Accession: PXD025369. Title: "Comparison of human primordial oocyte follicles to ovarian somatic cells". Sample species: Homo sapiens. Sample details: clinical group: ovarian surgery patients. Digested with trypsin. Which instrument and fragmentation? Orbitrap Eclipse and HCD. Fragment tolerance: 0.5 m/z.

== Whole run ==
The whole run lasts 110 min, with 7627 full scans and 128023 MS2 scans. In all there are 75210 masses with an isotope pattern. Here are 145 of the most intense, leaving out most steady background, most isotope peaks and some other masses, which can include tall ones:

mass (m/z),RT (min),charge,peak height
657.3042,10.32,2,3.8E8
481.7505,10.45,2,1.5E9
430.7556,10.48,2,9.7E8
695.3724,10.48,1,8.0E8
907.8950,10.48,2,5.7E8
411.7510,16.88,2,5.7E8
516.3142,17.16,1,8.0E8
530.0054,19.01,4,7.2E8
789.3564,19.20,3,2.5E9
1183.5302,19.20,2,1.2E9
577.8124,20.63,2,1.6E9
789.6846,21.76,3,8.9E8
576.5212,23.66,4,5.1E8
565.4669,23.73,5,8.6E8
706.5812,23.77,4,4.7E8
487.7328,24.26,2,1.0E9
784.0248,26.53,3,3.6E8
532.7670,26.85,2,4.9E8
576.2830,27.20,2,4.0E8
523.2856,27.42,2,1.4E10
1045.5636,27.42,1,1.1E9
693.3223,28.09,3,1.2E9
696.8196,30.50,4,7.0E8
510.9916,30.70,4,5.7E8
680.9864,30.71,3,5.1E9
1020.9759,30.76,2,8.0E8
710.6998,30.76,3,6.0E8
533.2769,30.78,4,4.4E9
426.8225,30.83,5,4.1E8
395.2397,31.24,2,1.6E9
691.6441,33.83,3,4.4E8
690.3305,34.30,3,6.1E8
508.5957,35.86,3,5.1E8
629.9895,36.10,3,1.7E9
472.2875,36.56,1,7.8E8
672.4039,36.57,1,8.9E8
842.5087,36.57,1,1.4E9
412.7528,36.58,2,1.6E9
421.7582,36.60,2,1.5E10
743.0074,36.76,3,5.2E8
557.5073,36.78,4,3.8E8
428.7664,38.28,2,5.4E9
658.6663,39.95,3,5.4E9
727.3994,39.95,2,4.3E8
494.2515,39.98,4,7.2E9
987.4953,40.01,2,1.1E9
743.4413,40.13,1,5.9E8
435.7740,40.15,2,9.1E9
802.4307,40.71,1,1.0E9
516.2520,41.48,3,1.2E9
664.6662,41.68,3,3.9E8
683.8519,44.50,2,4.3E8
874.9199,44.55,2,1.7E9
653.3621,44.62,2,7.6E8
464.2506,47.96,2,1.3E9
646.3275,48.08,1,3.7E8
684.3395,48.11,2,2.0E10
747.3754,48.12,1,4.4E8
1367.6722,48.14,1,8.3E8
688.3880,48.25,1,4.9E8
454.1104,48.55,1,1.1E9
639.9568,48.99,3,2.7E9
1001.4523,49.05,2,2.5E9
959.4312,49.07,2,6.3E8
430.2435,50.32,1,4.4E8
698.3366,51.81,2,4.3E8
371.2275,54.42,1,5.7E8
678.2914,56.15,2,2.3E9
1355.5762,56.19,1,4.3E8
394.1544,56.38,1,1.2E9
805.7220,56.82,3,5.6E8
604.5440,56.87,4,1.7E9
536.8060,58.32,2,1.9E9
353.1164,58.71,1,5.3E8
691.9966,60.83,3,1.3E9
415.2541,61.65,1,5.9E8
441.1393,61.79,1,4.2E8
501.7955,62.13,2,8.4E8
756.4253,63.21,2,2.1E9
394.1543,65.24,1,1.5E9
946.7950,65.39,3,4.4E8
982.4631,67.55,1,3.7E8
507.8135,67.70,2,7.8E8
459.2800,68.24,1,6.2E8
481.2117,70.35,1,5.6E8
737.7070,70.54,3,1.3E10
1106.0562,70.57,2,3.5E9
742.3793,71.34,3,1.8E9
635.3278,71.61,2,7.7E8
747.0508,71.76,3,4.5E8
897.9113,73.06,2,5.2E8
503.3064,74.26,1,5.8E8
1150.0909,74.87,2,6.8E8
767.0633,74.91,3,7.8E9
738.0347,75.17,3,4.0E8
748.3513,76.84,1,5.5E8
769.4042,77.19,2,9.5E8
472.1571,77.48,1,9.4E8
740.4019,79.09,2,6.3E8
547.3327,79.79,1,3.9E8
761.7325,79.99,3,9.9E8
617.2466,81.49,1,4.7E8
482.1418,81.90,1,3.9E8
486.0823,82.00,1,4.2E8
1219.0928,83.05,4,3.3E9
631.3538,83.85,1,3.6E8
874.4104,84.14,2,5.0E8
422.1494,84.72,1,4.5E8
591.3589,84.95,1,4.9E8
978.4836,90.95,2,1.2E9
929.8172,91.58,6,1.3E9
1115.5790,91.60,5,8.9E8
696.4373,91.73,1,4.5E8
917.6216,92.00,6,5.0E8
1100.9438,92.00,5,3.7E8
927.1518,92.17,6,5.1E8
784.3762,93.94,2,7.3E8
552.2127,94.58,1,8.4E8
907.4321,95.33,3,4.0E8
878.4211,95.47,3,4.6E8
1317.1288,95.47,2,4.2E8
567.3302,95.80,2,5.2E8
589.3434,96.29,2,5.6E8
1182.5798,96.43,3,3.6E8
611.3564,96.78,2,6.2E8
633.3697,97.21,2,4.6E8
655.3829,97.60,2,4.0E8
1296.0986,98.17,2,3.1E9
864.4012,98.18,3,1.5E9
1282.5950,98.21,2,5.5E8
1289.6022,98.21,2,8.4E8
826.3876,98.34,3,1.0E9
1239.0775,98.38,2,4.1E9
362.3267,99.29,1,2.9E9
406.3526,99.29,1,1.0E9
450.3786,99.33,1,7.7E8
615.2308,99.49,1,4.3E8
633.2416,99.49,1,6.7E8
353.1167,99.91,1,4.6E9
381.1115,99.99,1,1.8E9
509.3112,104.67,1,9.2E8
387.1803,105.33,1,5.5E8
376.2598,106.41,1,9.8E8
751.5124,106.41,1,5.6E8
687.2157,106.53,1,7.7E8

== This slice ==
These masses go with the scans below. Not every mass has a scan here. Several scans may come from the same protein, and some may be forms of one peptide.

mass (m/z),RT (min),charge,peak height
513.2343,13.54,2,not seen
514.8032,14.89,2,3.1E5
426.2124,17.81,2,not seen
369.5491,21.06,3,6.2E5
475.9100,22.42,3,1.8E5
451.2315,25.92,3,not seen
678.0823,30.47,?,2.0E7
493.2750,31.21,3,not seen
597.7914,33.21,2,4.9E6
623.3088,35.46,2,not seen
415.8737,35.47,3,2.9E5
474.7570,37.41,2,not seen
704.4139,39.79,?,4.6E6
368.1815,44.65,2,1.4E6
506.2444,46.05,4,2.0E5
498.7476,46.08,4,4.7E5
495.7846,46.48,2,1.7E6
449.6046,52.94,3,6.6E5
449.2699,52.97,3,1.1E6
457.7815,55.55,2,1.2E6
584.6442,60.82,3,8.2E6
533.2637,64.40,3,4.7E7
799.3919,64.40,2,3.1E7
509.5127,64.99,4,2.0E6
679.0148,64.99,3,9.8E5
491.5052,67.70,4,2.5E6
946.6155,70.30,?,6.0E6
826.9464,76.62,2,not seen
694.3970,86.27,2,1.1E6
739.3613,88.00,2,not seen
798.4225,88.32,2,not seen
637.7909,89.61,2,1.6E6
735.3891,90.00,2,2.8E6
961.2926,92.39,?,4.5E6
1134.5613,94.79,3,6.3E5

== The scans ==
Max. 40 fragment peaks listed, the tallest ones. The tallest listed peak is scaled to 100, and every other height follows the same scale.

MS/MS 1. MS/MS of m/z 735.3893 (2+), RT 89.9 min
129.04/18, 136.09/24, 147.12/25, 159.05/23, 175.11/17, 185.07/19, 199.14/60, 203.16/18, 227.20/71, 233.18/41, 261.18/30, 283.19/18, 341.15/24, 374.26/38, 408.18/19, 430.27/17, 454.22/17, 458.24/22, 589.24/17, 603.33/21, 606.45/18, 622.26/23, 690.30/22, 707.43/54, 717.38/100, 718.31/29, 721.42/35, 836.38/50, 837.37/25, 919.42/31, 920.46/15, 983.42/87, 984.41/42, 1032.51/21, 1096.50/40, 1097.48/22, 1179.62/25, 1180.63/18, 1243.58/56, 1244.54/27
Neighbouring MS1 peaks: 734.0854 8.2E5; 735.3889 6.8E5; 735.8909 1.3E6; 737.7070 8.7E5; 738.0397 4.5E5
Interpretation: ILFIM(+15.99)DGFEQLK (confidence 0.99)
Protein: NACHT, LRR and PYD domains-containing protein 9 (NLRP9, Q7RTR0)
Identified fragments: 983.42 is y8, 227.20 is b2, 199.14 is a2, 1243.58 is y10, 836.38 is y7, 984.41 is y8 isotope, 1096.50 is y9, 374.26 is b3, 721.42 is y6, 1244.54 is y10 isotope, 837.37 is y7 isotope, 147.12 is y1, 622.26 is y10²⁺, 1097.48 is y9 isotope, 606.45 is a5, 129.04 is y1-H2O

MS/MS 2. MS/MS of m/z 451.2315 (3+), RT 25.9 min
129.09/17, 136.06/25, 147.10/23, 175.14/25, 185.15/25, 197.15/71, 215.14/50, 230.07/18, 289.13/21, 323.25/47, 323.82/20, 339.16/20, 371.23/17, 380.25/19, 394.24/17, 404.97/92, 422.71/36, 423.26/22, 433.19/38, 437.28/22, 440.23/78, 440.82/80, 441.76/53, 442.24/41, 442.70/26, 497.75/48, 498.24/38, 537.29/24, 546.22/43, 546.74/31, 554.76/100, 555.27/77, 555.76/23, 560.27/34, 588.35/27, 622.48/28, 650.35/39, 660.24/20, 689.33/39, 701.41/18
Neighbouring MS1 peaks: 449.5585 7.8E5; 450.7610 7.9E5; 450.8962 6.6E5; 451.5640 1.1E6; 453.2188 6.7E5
Interpretation: ELNDAYTAAARR at M+1 (confidence 0.99)
Protein: NACHT, LRR and PYD domains-containing protein 9 (NLRP9, Q7RTR0)
Identified fragments: 554.76 is y10²⁺, 404.97 is y7²⁺, 215.14 is a2, 497.75 is y9²⁺, 323.25 is y6²⁺, 175.14 is y1, 136.06 is imm(Y), 339.16 is b3-H2O

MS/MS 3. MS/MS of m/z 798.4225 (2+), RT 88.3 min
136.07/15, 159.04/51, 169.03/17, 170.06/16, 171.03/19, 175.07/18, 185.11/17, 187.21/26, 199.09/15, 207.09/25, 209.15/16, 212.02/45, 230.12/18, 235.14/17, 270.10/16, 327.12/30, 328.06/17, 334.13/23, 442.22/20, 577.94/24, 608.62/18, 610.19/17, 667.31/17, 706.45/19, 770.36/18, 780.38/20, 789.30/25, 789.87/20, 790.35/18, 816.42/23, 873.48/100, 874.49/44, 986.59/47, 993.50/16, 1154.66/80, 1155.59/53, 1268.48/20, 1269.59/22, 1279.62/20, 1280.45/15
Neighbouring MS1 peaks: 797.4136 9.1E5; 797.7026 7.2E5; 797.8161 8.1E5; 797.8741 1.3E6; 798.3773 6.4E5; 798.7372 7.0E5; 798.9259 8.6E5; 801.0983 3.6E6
Interpretation: DDPNPAIGSITQLVR (confidence 0.90)
Protein: NACHT, LRR and PYD domains-containing protein 9 (NLRP9, Q7RTR0)
Identified fragments: 873.48 is y8, 1154.66 is y11, 1155.59 is y11 isotope, 986.59 is y9, 874.49 is y8 isotope, 789.30 is parent-H2O²⁺, 577.94 is y11²⁺, 816.42 is y7, 442.22 is b4, 780.38 is b8, 175.07 is y1, 328.06 is b3, 610.19 is b6

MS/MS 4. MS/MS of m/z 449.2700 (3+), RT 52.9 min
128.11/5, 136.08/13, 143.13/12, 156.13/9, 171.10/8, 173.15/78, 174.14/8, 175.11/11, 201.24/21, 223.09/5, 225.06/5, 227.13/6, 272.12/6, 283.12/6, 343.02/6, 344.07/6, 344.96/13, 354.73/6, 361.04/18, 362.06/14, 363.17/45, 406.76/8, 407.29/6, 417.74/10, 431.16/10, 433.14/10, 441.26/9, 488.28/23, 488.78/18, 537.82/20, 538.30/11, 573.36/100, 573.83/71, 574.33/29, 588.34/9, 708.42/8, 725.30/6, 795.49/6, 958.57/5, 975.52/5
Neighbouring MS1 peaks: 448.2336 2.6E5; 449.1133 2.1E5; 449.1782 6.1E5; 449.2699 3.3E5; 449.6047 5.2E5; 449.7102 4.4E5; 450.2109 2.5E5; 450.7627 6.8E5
Interpretation: TVAVYSPLALRR (confidence 0.99)
Protein: Zygote arrest protein 1 (ZAR1, Q86SH2)
Identified fragments: 573.36 is y10²⁺, 173.15 is a2, 363.17 is y6²⁺, 488.28 is y8²⁺, 201.24 is b2, 537.82 is y9²⁺, 136.08 is imm(Y), 175.11 is y1, 708.42 is y6-NH3, 406.76 is y7²⁺, 795.49 is y7-NH3, 272.12 is b3, 725.30 is y6, 975.52 is y8, 958.57 is y8-NH3

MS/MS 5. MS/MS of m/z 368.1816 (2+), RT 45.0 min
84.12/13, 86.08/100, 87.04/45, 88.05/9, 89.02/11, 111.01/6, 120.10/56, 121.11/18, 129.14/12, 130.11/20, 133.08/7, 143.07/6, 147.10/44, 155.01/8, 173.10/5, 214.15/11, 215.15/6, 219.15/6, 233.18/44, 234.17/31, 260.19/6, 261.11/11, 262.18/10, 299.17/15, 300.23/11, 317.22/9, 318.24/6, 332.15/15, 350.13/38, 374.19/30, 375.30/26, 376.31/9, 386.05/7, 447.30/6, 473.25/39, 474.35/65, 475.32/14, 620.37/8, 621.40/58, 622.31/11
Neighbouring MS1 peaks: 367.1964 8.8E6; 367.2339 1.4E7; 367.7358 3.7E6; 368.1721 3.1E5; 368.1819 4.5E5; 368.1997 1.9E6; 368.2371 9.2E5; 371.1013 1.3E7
Interpretation: unidentified

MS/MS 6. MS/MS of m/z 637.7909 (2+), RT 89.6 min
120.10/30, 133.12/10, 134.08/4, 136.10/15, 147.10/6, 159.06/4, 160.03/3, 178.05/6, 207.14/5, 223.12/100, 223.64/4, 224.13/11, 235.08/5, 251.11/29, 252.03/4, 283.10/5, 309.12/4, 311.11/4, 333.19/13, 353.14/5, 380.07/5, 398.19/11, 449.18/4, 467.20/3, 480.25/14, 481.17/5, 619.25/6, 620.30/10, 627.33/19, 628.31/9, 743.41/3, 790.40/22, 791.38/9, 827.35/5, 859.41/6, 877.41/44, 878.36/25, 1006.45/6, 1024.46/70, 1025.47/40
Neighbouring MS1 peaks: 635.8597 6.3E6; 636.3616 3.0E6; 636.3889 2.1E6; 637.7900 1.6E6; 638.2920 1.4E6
Interpretation: SYFSYFFGEK (confidence 0.99)
Protein: NACHT, LRR and PYD domains-containing protein 9 (NLRP9, Q7RTR0)
Identified fragments: 223.12 is a2, 1024.46 is y8, 877.41 is y7, 1025.47 is y8 isotope, 120.10 is imm(F), 251.11 is b2, 878.36 is y7 isotope, 790.40 is y6, 627.33 is y5, 136.10 is imm(Y), 480.25 is y4, 333.19 is y3, 398.19 is b3, 620.30 is a5, 791.38 is y6 isotope, 628.31 is y5 isotope, 1006.45 is y8-H2O, 147.10 is y1, 859.41 is y7-H2O, 481.17 is y4 isotope, 380.07 is b3-H2O, 467.20 is b4-H2O

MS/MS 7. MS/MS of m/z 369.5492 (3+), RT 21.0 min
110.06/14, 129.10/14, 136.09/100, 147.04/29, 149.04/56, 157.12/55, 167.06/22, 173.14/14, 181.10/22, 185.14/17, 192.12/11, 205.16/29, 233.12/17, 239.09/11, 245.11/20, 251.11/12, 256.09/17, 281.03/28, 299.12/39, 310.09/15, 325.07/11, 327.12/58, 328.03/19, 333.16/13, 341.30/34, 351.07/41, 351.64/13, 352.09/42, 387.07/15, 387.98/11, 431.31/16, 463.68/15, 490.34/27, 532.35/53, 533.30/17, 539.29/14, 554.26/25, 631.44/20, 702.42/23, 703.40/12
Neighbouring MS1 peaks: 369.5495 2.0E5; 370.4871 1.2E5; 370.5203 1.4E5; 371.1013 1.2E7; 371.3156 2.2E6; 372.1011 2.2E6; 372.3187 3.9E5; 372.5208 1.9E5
Interpretation: YQLAVTQRK (confidence 0.98)
Protein: Amine oxidase [copper-containing] 3 (AOC3, Q16853)
Identified fragments: 136.09 is imm(Y), 532.35 is y4, 352.09 is y6²⁺, 147.04 is y1, 702.42 is y6, 631.44 is y5, 533.30 is y4 isotope, 431.31 is y3, 129.10 is y1-H2O, 703.40 is y6 isotope

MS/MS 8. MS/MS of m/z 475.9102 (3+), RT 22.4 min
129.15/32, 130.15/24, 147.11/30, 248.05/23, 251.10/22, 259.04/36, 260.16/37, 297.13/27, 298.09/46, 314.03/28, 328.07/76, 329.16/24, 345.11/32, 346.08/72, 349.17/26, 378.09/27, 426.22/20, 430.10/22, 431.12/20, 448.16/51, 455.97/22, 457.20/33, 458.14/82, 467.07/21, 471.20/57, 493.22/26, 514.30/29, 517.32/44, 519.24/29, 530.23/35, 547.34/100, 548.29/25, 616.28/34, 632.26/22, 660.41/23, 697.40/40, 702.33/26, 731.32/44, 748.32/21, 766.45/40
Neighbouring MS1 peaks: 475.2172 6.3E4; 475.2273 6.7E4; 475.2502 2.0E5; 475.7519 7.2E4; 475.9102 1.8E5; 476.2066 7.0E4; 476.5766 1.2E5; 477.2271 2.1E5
Interpretation: QRYVLGDTAM(+15.99)QK (confidence 0.98)
Protein: Ubiquitin-like modifier-activating enzyme 6 (UBA6, A0AVT1)
Identified fragments: 547.34 is b4, 448.16 is b3, 766.45 is y7, 129.15 is y1-H2O, 147.11 is y1, 519.24 is a4, 493.22 is y4, 548.29 is b4 isotope, 660.41 is b5, 430.10 is b3-H2O, 467.07 is b8²⁺

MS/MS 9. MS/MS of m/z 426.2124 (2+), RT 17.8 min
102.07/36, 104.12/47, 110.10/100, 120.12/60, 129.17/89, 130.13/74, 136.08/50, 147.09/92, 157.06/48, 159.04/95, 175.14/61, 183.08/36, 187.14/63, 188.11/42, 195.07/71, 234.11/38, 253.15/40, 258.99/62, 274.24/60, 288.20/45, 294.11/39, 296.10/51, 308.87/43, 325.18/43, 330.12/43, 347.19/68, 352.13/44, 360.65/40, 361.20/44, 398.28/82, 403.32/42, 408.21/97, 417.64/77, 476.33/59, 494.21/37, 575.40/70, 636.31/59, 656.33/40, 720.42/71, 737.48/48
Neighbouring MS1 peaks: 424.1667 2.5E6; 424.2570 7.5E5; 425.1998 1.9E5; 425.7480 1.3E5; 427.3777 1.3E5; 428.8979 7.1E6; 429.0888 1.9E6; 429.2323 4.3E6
Interpretation: EM(+15.99)VELSK (confidence 0.98)
Protein: Vacuolar protein-sorting-associated protein 36 (VPS36, Q86VN1)
Identified fragments: 147.09 is y1, 417.64 is parent-H2O²⁺, 575.40 is y5, 347.19 is y3, 476.33 is y4, 288.20 is y5²⁺, 234.11 is y2, 102.07 is a1

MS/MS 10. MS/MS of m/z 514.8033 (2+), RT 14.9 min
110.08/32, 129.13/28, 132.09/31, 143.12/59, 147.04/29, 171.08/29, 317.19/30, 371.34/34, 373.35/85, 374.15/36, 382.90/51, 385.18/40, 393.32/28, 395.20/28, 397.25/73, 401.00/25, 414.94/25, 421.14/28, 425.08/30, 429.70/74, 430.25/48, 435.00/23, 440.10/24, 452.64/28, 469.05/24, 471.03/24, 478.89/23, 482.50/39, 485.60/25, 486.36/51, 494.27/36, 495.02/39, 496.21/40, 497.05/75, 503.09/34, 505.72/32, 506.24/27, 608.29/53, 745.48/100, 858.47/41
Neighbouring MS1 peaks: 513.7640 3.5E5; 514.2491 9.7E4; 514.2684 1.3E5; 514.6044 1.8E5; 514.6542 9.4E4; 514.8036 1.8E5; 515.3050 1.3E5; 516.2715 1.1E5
Interpretation: AVLHNPHLK (confidence 0.99)
Protein: NACHT, LRR and PYD domains-containing protein 9 (NLRP9, Q7RTR0)
Identified fragments: 745.48 is y6, 373.35 is y6²⁺, 429.70 is y7²⁺, 397.25 is y3, 143.12 is a2, 608.29 is y5, 858.47 is y7, 385.18 is b7²⁺, 494.27 is y4, 110.08 is imm(H), 505.72 is parent-H2O²⁺, 147.04 is y1, 171.08 is b2, 421.14 is b4, 129.13 is y1-H2O

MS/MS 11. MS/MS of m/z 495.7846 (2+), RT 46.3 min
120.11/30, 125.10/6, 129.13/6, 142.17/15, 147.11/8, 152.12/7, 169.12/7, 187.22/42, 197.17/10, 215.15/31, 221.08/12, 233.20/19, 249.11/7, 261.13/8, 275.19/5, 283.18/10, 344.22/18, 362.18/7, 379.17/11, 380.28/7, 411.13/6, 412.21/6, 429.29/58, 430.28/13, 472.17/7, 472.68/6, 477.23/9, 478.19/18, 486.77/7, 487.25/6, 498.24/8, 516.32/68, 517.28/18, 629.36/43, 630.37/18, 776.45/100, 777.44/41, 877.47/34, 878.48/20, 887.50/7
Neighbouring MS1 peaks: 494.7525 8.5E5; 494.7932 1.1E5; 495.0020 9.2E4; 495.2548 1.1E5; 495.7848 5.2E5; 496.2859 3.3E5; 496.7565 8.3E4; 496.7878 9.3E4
Interpretation: LTFISPGQK (confidence 0.99)
Protein: Zona pellucida sperm-binding protein 2 (ZP2, Q05996)
Identified fragments: 776.45 is y7, 516.32 is y5, 429.29 is y4, 629.36 is y6, 187.22 is a2, 777.44 is y7 isotope, 877.47 is y8, 215.15 is b2, 120.11 is imm(F), 878.48 is y8 isotope, 344.22 is b3-H2O, 630.37 is y6 isotope, 517.28 is y5 isotope, 430.28 is y4 isotope, 197.17 is b2-H2O, 498.24 is y5-H2O, 147.11 is y1, 362.18 is b3, 486.77 is parent-H2O²⁺, 412.21 is y4-NH3, 129.13 is y1-H2O, 275.19 is y2

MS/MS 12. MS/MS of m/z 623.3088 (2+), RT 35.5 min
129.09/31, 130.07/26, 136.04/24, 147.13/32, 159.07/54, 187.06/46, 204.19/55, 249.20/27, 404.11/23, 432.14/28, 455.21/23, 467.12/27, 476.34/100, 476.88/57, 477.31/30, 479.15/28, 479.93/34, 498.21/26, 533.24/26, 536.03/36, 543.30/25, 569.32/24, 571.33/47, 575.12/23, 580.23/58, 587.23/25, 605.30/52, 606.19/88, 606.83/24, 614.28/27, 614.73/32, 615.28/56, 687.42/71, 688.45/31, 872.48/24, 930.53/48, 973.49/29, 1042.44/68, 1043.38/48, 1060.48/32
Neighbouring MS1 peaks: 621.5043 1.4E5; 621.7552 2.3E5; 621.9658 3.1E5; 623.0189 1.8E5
Interpretation: DAEDAVRGLDGK (confidence 0.90)
Protein: Serine/arginine-rich splicing factor 7 (SRSF7, Q16629)
Identified fragments: 1042.44 is b10, 615.28 is parent-NH3²⁺, 204.19 is y2, 159.07 is a2, 930.53 is y9, 1043.38 is b10 isotope, 187.06 is b2, 147.13 is y1, 129.09 is y1-H2O, 432.14 is y4, 614.28 is parent-H2O²⁺

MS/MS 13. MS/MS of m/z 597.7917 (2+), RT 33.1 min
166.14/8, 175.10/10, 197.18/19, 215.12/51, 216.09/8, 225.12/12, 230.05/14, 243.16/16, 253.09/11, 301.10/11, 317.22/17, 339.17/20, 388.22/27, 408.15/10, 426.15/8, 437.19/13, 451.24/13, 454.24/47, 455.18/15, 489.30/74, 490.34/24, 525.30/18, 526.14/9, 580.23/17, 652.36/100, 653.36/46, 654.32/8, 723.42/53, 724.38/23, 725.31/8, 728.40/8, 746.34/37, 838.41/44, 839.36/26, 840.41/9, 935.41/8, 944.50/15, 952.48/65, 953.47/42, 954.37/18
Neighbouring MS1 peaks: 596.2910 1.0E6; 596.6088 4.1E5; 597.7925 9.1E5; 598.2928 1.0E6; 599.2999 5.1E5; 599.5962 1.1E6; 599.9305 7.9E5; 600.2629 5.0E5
Interpretation: ELNDAYTAAAR (confidence 0.99)
Protein: NACHT, LRR and PYD domains-containing protein 9 (NLRP9, Q7RTR0)
Identified fragments: 652.36 is y6, 489.30 is y5, 952.48 is y9, 723.42 is y7, 215.12 is a2, 454.24 is b4-H2O, 653.36 is y6 isotope, 838.41 is y8, 953.47 is y9 isotope, 388.22 is y4, 839.36 is y8 isotope, 490.34 is y5 isotope, 724.38 is y7 isotope, 339.17 is b3-H2O, 525.30 is b5-H2O, 317.22 is y3, 243.16 is b2, 225.12 is b2-H2O, 175.10 is y1, 935.41 is y9-NH3

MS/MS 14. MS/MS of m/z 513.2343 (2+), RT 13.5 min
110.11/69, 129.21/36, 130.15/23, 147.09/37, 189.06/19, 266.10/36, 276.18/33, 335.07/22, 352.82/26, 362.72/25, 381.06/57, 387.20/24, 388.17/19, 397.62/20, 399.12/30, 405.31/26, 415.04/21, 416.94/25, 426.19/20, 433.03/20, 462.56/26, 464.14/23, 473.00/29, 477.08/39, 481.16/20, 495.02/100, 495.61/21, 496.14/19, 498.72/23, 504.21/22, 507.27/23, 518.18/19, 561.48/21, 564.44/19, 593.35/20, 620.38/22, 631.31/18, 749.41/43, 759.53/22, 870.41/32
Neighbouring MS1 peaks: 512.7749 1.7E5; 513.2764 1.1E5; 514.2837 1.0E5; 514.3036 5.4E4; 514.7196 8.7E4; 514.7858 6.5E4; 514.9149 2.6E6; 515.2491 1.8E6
Interpretation: KEM(+15.99)TNEEK at M+1 (confidence 0.98)
Protein: DNA topoisomerase 1 (TOP1, P11387)
Identified fragments: 749.41 is b6, 147.09 is y1, 129.21 is y1-H2O, 276.18 is y2, 405.31 is y3 or b3, 387.20 is b3-H2O or y3-H2O, 620.38 is y5 or b5

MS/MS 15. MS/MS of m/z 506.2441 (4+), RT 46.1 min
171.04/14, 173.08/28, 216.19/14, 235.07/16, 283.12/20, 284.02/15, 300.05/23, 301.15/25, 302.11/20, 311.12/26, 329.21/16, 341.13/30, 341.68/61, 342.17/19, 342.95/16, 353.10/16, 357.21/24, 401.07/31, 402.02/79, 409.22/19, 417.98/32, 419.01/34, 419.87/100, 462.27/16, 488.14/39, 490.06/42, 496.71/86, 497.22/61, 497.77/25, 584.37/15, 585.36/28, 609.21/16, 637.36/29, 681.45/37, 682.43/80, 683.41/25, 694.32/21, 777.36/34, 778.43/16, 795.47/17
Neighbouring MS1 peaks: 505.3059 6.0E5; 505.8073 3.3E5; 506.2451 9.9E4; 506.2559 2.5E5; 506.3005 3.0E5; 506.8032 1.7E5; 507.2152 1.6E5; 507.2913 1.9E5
Interpretation: no confident match

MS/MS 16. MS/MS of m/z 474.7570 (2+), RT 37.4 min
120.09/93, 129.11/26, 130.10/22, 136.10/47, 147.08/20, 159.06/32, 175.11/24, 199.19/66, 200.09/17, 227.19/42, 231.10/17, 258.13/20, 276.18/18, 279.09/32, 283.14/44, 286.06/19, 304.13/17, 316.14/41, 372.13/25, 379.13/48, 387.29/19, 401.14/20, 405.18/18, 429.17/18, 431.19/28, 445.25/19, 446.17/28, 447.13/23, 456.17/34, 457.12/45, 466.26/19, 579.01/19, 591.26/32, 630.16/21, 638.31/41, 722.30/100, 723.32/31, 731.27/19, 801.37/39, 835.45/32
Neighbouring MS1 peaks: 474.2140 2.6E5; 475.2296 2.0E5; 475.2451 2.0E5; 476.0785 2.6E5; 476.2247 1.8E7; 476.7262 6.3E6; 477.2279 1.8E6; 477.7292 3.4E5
Interpretation: ILMSVEEK (confidence 0.99)
Protein: NACHT, LRR and PYD domains-containing protein 9 (NLRP9, Q7RTR0)
Identified fragments: 722.30 is y6, 199.19 is a2, 227.19 is b2, 591.26 is y5, 835.45 is y7, 723.32 is y6 isotope, 129.11 is y1-H2O, 147.08 is y1, 258.13 is y2-H2O, 445.25 is b4, 405.18 is y3, 276.18 is y2

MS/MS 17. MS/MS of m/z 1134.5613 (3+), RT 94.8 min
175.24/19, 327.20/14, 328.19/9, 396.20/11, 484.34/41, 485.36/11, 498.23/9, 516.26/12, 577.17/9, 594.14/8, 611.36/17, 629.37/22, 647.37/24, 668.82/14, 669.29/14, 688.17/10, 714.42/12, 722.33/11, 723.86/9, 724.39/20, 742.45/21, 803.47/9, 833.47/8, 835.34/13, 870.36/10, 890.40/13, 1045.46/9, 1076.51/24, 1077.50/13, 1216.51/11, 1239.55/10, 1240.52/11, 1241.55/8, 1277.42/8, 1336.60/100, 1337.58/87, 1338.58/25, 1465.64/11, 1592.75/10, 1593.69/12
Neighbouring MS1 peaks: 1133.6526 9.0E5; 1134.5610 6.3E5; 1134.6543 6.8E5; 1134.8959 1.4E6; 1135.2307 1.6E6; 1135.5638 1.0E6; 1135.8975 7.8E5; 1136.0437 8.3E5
Interpretation: LGPFTLILQSYPDNSYQQPYGENEYPLVR (confidence 0.90)
Protein: Zona pellucida sperm-binding protein 2 (ZP2, Q05996)
Identified fragments: 1336.60 is y11, 1337.58 is y11 isotope, 484.34 is y4, 647.37 is y5, 1076.51 is y9, 629.37 is b6, 742.45 is b7, 724.39 is b7-H2O, 175.24 is y1, 611.36 is b6-H2O, 668.82 is y11²⁺, 890.40 is y7, 1077.50 is y9 isotope, 714.42 is a7, 516.26 is b5, 1593.69 is y13 isotope, 485.36 is y4 isotope, 1239.55 is y10, 1592.75 is y13, 498.23 is b5-H2O

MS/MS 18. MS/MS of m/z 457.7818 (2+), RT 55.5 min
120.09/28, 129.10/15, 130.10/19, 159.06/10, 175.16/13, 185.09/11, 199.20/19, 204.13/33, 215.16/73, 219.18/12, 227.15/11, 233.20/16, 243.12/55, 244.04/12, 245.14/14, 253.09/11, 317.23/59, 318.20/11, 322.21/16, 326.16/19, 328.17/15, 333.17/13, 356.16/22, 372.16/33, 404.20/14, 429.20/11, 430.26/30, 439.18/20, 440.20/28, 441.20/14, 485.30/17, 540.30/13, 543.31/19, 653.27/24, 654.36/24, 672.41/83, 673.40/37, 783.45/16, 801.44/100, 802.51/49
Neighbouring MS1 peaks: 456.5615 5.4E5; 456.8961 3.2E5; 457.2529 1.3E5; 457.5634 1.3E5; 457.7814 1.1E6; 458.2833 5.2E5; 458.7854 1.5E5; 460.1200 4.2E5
Interpretation: IEELILGK (confidence 0.99)
Protein: NACHT, LRR and PYD domains-containing protein 9 (NLRP9, Q7RTR0)
Identified fragments: 801.44 is y7, 672.41 is y6, 215.16 is a2, 317.23 is y3, 243.12 is b2, 802.51 is y7 isotope, 673.40 is y6 isotope, 372.16 is b3, 204.13 is y2, 430.26 is y4, 654.36 is y6-H2O, 543.31 is y5, 130.10 is y1-NH3, 485.30 is b4, 783.45 is y7-H2O, 129.10 is y1-H2O

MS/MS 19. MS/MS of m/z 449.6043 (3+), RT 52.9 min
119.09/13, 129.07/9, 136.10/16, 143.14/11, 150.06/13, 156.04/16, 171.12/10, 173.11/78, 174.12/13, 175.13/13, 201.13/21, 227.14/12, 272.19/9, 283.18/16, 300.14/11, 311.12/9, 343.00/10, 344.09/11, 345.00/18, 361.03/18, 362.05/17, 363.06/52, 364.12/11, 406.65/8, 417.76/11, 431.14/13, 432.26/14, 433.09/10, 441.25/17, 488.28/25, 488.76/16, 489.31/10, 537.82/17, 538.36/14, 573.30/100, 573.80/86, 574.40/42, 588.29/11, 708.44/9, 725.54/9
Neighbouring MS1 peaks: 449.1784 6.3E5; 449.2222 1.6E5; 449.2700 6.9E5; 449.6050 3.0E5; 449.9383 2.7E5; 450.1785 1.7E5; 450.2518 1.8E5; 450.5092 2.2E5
Interpretation: TVAVYSPLALRR at M+1 (confidence 0.99)
Protein: Zygote arrest protein 1 (ZAR1, Q86SH2)
Identified fragments: 573.30 is y10²⁺, 173.11 is a2, 363.06 is y6²⁺, 488.28 is y8²⁺, 201.13 is b2, 537.82 is y9²⁺, 136.10 is imm(Y), 175.13 is y1, 311.12 is b6²⁺, 725.54 is y6, 272.19 is b3, 406.65 is y7²⁺

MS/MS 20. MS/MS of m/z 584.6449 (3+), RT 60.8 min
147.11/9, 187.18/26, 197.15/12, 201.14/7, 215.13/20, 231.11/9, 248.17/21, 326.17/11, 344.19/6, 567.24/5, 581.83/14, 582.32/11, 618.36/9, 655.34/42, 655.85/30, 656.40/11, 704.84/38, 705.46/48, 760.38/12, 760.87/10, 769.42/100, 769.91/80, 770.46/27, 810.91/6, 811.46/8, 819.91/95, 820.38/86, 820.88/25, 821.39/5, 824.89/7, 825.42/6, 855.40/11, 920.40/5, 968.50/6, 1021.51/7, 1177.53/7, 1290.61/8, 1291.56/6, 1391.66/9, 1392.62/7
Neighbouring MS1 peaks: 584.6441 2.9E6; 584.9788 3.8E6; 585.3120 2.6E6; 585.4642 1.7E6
Interpretation: ITEVFSDRADLSGITK (confidence 0.99)
Protein: Alpha-1-antiproteinase (SERPINA1, P34955, Bos taurus), a common contaminant
Identified fragments: 769.42 is y14²⁺, 819.91 is y15²⁺, 655.34 is y12²⁺, 704.84 is y13²⁺, 187.18 is a2, 248.17 is y2, 215.13 is b2, 581.83 is y11²⁺, 760.38 is y14-H2O²⁺, 197.15 is b2-H2O, 326.17 is b3-H2O, 231.11 is y2-NH3, 618.36 is y6, 147.11 is y1, 1391.66 is b13, 1392.62 is b13 isotope, 810.91 is y15-H2O²⁺, 344.19 is b3

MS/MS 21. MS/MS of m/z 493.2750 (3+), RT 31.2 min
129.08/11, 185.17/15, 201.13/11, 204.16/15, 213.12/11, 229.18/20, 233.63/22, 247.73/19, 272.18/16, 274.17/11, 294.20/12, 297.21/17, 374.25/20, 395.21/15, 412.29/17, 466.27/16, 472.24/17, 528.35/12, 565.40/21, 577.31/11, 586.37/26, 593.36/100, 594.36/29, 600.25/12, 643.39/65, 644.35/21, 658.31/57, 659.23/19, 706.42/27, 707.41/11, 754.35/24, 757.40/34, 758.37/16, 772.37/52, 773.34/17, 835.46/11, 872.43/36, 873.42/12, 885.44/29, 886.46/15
Interpretation: RHTVVLEGPDGIGK (confidence 0.99)
Protein: NACHT, LRR and PYD domains-containing protein 9 (NLRP9, Q7RTR0)
Identified fragments: 593.36 is b5, 643.39 is y7, 772.37 is y8, 885.44 is y9, 594.36 is b5 isotope, 706.42 is b6, 586.37 is y6, 754.35 is y8-H2O, 565.40 is a5, 644.35 is y7 isotope, 374.25 is y4, 247.73 is b4²⁺, 297.21 is b5²⁺, 472.24 is y5-NH3, 773.34 is y8 isotope, 466.27 is a4, 886.46 is y9 isotope, 204.16 is y2, 395.21 is b3, 294.20 is b2, 707.41 is b6 isotope, 835.46 is b7, 129.08 is a1 or y1-H2O

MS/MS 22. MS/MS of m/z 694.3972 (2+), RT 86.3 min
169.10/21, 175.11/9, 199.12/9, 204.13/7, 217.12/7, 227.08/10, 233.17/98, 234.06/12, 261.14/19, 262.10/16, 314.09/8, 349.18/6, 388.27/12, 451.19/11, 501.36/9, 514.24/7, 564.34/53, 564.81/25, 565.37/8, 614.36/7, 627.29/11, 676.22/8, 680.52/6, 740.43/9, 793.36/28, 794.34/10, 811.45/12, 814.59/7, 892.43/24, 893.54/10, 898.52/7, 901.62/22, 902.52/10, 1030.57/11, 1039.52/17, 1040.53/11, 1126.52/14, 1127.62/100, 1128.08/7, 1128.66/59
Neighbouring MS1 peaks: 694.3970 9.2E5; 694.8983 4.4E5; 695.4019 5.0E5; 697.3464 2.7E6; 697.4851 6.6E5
Interpretation: M(+15.99)LPESSLLIALGK (confidence 0.99)
Protein: NACHT, LRR and PYD domains-containing protein 9 (NLRP9, Q7RTR0)
Identified fragments: 1127.62 is y11, 233.17 is a2, 564.34 is y11²⁺, 901.62 is y9, 261.14 is b2, 388.27 is y4, 1030.57 is y10, 902.52 is y9 isotope, 501.36 is y5, 614.36 is y6, 814.59 is y8, 204.13 is y2

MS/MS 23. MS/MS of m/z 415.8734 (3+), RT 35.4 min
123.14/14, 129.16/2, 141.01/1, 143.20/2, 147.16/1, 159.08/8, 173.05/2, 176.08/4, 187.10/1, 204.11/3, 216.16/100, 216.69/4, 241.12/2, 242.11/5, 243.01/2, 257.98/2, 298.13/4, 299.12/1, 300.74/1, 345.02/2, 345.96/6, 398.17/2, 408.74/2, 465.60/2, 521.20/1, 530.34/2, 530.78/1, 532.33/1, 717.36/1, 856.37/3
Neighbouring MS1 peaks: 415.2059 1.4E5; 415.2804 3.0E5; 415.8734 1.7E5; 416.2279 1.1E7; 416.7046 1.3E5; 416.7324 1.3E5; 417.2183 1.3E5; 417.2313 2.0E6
Interpretation: DAEDAVRGLDGK (confidence 0.90)
Protein: Serine/arginine-rich splicing factor 7 (SRSF7, Q16629)
Identified fragments: 216.16 is y6³⁺ or b4²⁺, 159.08 is a2, 216.69 is y4²⁺, 298.13 is b3-H2O, 204.11 is y2, 408.74 is y8²⁺, 129.16 is y1-H2O

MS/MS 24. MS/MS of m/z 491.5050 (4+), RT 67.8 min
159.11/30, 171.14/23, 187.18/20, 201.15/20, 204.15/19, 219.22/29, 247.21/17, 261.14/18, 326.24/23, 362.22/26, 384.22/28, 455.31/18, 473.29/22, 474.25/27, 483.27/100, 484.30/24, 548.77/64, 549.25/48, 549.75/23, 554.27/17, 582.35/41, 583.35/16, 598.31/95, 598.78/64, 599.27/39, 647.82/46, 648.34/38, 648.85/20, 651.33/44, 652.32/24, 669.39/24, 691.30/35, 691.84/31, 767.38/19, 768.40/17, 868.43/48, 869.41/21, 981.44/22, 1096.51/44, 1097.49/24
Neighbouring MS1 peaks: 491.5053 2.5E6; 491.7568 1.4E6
Interpretation: ASYYLAVFYETGLNVPR (confidence 0.90)
Protein: Protein sel-1 homolog 3 (SEL1L3, Q68CR1)
Identified fragments: 598.78 is y10²⁺, 647.82 is y11²⁺, 651.33 is b6-H2O, 159.11 is b2, 652.32 is b6-H2O isotope, 669.39 is b6

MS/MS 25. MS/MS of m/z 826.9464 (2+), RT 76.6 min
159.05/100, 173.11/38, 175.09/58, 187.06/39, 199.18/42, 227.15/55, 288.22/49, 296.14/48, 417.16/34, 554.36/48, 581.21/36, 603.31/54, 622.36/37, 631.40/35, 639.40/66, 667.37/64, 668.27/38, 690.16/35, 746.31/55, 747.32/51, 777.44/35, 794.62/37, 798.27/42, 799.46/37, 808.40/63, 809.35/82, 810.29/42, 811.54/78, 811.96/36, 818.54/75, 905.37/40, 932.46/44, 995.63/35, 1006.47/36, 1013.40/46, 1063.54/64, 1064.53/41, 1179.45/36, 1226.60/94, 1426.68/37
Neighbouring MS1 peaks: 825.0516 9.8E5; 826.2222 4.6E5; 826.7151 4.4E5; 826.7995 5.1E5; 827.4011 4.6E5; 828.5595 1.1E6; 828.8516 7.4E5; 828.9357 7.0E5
Interpretation: LLSLYGTSLSQSDIR (confidence 0.99)
Protein: NACHT, LRR and PYD domains-containing protein 9 (NLRP9, Q7RTR0)
Identified fragments: 1226.60 is y11, 1063.54 is y10, 175.09 is y1, 227.15 is b2, 288.22 is y2, 296.14 is b3-H2O, 199.18 is a2, 1064.53 is y10 isotope, 905.37 is y8, 1426.68 is y13, 1006.47 is y9

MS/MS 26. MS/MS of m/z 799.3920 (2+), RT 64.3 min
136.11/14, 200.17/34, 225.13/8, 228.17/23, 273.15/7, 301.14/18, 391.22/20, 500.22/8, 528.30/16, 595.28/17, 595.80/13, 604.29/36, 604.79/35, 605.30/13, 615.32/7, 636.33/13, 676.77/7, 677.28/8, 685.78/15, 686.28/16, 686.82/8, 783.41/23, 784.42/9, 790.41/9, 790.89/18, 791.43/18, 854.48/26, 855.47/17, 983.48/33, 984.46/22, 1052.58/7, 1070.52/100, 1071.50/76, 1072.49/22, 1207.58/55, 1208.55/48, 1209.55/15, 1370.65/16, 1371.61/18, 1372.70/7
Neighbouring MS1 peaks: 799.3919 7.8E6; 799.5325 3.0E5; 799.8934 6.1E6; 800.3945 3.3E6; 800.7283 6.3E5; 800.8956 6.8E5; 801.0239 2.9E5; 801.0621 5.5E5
Interpretation: NLYHSEAFSINFR (confidence 0.99)
Protein: Alpha-1-antiproteinase (SERPINA1, P34955, Bos taurus), a common contaminant
Identified fragments: 1070.52 is y9, 1071.50 is y9 isotope, 1207.58 is y10, 1208.55 is y10 isotope, 604.29 is y10²⁺, 200.17 is a2, 983.48 is y8, 854.48 is y7, 228.17 is b2, 783.41 is y6, 984.46 is y8 isotope, 391.22 is b3, 855.47 is y7 isotope, 595.28 is y10-H2O²⁺, 686.28 is y11²⁺, 1370.65 is y11, 528.30 is b4, 136.11 is imm(Y), 636.33 is y5, 784.42 is y6 isotope, 790.41 is parent-H2O²⁺, 500.22 is a4, 676.77 is y11-H2O²⁺, 1052.58 is y9-H2O, 615.32 is b5

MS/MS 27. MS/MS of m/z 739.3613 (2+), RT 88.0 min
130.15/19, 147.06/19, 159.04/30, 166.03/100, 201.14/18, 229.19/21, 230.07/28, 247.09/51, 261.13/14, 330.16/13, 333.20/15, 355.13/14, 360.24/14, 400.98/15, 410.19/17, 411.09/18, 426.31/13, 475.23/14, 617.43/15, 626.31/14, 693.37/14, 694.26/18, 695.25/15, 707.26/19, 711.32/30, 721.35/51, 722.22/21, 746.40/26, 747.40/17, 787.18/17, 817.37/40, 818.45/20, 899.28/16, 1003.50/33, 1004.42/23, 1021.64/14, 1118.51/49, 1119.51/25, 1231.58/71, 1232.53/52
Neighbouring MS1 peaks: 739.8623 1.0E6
Interpretation: VM(+15.99)LDWAEGNLWK (confidence 0.99)
Protein: NACHT, LRR and PYD domains-containing protein 9 (NLRP9, Q7RTR0)
Identified fragments: 1231.58 is y10, 1232.53 is y10 isotope, 247.09 is b2, 1118.51 is y9, 817.37 is y7, 1003.50 is y8, 159.04 is imm(W), 230.07 is b2-NH3, 746.40 is y6, 1119.51 is y9 isotope, 1004.42 is y8 isotope, 229.19 is b2-H2O, 818.45 is y7 isotope, 130.15 is y1-NH3, 147.06 is y1, 333.20 is y2, 617.43 is y5, 360.24 is b3, 475.23 is b4

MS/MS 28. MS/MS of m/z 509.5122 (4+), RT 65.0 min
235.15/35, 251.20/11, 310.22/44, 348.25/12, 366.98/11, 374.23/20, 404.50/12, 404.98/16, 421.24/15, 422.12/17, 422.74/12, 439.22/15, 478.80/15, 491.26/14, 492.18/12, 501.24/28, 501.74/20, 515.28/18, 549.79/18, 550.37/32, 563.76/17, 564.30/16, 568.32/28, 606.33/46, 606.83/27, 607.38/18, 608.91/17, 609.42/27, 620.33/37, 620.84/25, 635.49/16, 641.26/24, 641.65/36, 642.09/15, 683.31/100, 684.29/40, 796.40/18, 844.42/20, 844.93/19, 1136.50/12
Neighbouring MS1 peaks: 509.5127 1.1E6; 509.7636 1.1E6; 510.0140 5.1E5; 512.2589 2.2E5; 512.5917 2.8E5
Interpretation: IPHLTISHGPWIDEEYK (confidence 0.99)
Protein: NACHT, LRR and PYD domains-containing protein 9 (NLRP9, Q7RTR0)
Identified fragments: 683.31 is y5, 310.22 is y2, 684.29 is y5 isotope, 620.33 is b11²⁺, 641.65 is y16³⁺, 568.32 is y4, 844.42 is y14²⁺, 796.40 is y6, 478.80 is b9²⁺, 421.24 is y3-H2O, 439.22 is y3, 1136.50 is y9, 348.25 is b3

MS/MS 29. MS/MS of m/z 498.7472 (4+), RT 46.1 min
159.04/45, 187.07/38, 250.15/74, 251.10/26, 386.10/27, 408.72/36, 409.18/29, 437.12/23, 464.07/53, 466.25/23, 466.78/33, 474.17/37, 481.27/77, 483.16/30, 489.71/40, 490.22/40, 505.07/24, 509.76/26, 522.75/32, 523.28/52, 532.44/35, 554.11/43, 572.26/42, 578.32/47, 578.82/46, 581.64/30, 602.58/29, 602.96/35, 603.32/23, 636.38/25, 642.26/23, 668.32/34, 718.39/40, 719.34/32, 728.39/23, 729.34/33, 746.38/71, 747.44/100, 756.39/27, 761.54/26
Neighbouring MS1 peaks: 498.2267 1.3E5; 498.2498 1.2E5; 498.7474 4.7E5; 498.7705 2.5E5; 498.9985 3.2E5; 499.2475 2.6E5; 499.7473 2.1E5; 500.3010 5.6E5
Interpretation: GEM(+15.99)M(+15.99)DLQHGSLFLRTPK (confidence 0.99)
Protein: L-lactate dehydrogenase A chain (LDHA, P00338)
Identified fragments: 481.27 is y8²⁺ or b4, 746.38 is b13²⁺, 578.32 is y10²⁺, 159.04 is a2, 187.07 is b2, 602.96 is y15³⁺, 483.16 is y4-H2O, 386.10 is y10³⁺, 756.39 is y13²⁺, 761.54 is y6, 509.76 is y9²⁺, 642.26 is y11²⁺

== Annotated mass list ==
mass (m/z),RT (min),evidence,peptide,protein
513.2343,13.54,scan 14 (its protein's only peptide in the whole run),KEM(+15.99)TNEEK at M+1,TOP1 (rests on one peptide)
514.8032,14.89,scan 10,AVLHNPHLK,NLRP9
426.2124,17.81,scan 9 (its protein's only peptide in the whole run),EM(+15.99)VELSK,VPS36 (rests on one peptide)
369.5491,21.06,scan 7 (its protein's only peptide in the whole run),YQLAVTQRK,AOC3 (rests on one peptide)
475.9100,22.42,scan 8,QRYVLGDTAM(+15.99)QK,UBA6
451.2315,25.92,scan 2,ELNDAYTAAARR at M+1,NLRP9
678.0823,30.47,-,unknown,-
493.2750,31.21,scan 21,RHTVVLEGPDGIGK,NLRP9
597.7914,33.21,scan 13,ELNDAYTAAAR,NLRP9
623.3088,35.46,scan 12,DAEDAVRGLDGK,SRSF7
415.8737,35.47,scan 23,DAEDAVRGLDGK,SRSF7
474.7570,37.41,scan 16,ILMSVEEK,NLRP9
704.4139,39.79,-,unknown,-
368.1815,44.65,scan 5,unknown,-
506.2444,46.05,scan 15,unknown,-
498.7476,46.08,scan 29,GEM(+15.99)M(+15.99)DLQHGSLFLRTPK,LDHA
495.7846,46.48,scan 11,LTFISPGQK,ZP2
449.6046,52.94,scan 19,TVAVYSPLALRR at M+1,ZAR1
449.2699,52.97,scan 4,TVAVYSPLALRR,ZAR1
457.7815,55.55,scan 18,IEELILGK,NLRP9
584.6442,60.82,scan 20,ITEVFSDRADLSGITK,"SERPINA1 of Bos taurus, a contaminant"
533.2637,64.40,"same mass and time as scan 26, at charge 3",NLYHSEAFSINFR,"SERPINA1 of Bos taurus, a contaminant"
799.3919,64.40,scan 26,NLYHSEAFSINFR,"SERPINA1 of Bos taurus, a contaminant"
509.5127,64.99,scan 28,IPHLTISHGPWIDEEYK,NLRP9
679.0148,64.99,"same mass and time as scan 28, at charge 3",IPHLTISHGPWIDEEYK,NLRP9
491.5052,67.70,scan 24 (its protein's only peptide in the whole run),ASYYLAVFYETGLNVPR,SEL1L3 (rests on one peptide)
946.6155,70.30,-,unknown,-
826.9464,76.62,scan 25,LLSLYGTSLSQSDIR,NLRP9
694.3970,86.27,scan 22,M(+15.99)LPESSLLIALGK,NLRP9
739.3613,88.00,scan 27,VM(+15.99)LDWAEGNLWK,NLRP9
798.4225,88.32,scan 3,DDPNPAIGSITQLVR,NLRP9
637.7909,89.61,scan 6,SYFSYFFGEK,NLRP9
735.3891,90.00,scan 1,ILFIM(+15.99)DGFEQLK,NLRP9
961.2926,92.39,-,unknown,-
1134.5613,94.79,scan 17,LGPFTLILQSYPDNSYQQPYGENEYPLVR,ZP2

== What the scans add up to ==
- Scans 1, 2, 3, 6, 10, 13, 16, 18, 21, 22, 25, 27 and 28: 13 peptides of NACHT, LRR and PYD domains-containing protein 9 (NLRP9, Q7RTR0). These scans cover residues 134-158, 165-176, 223-234, 265-277, 305-314, 464-478, 680-703, 716-723 and 961-985 of its 991 residues.
- Scans 11 and 17: 2 peptides of Zona pellucida sperm-binding protein 2 (ZP2, Q05996). These scans cover residues 244-252 and 490-518 of its 745 residues.
- Scans 20 and 26: 2 peptides of Alpha-1-antiproteinase (SERPINA1, P34955, Bos taurus), a common contaminant. These scans cover residues 158-170 and 330-345 of its 416 residues.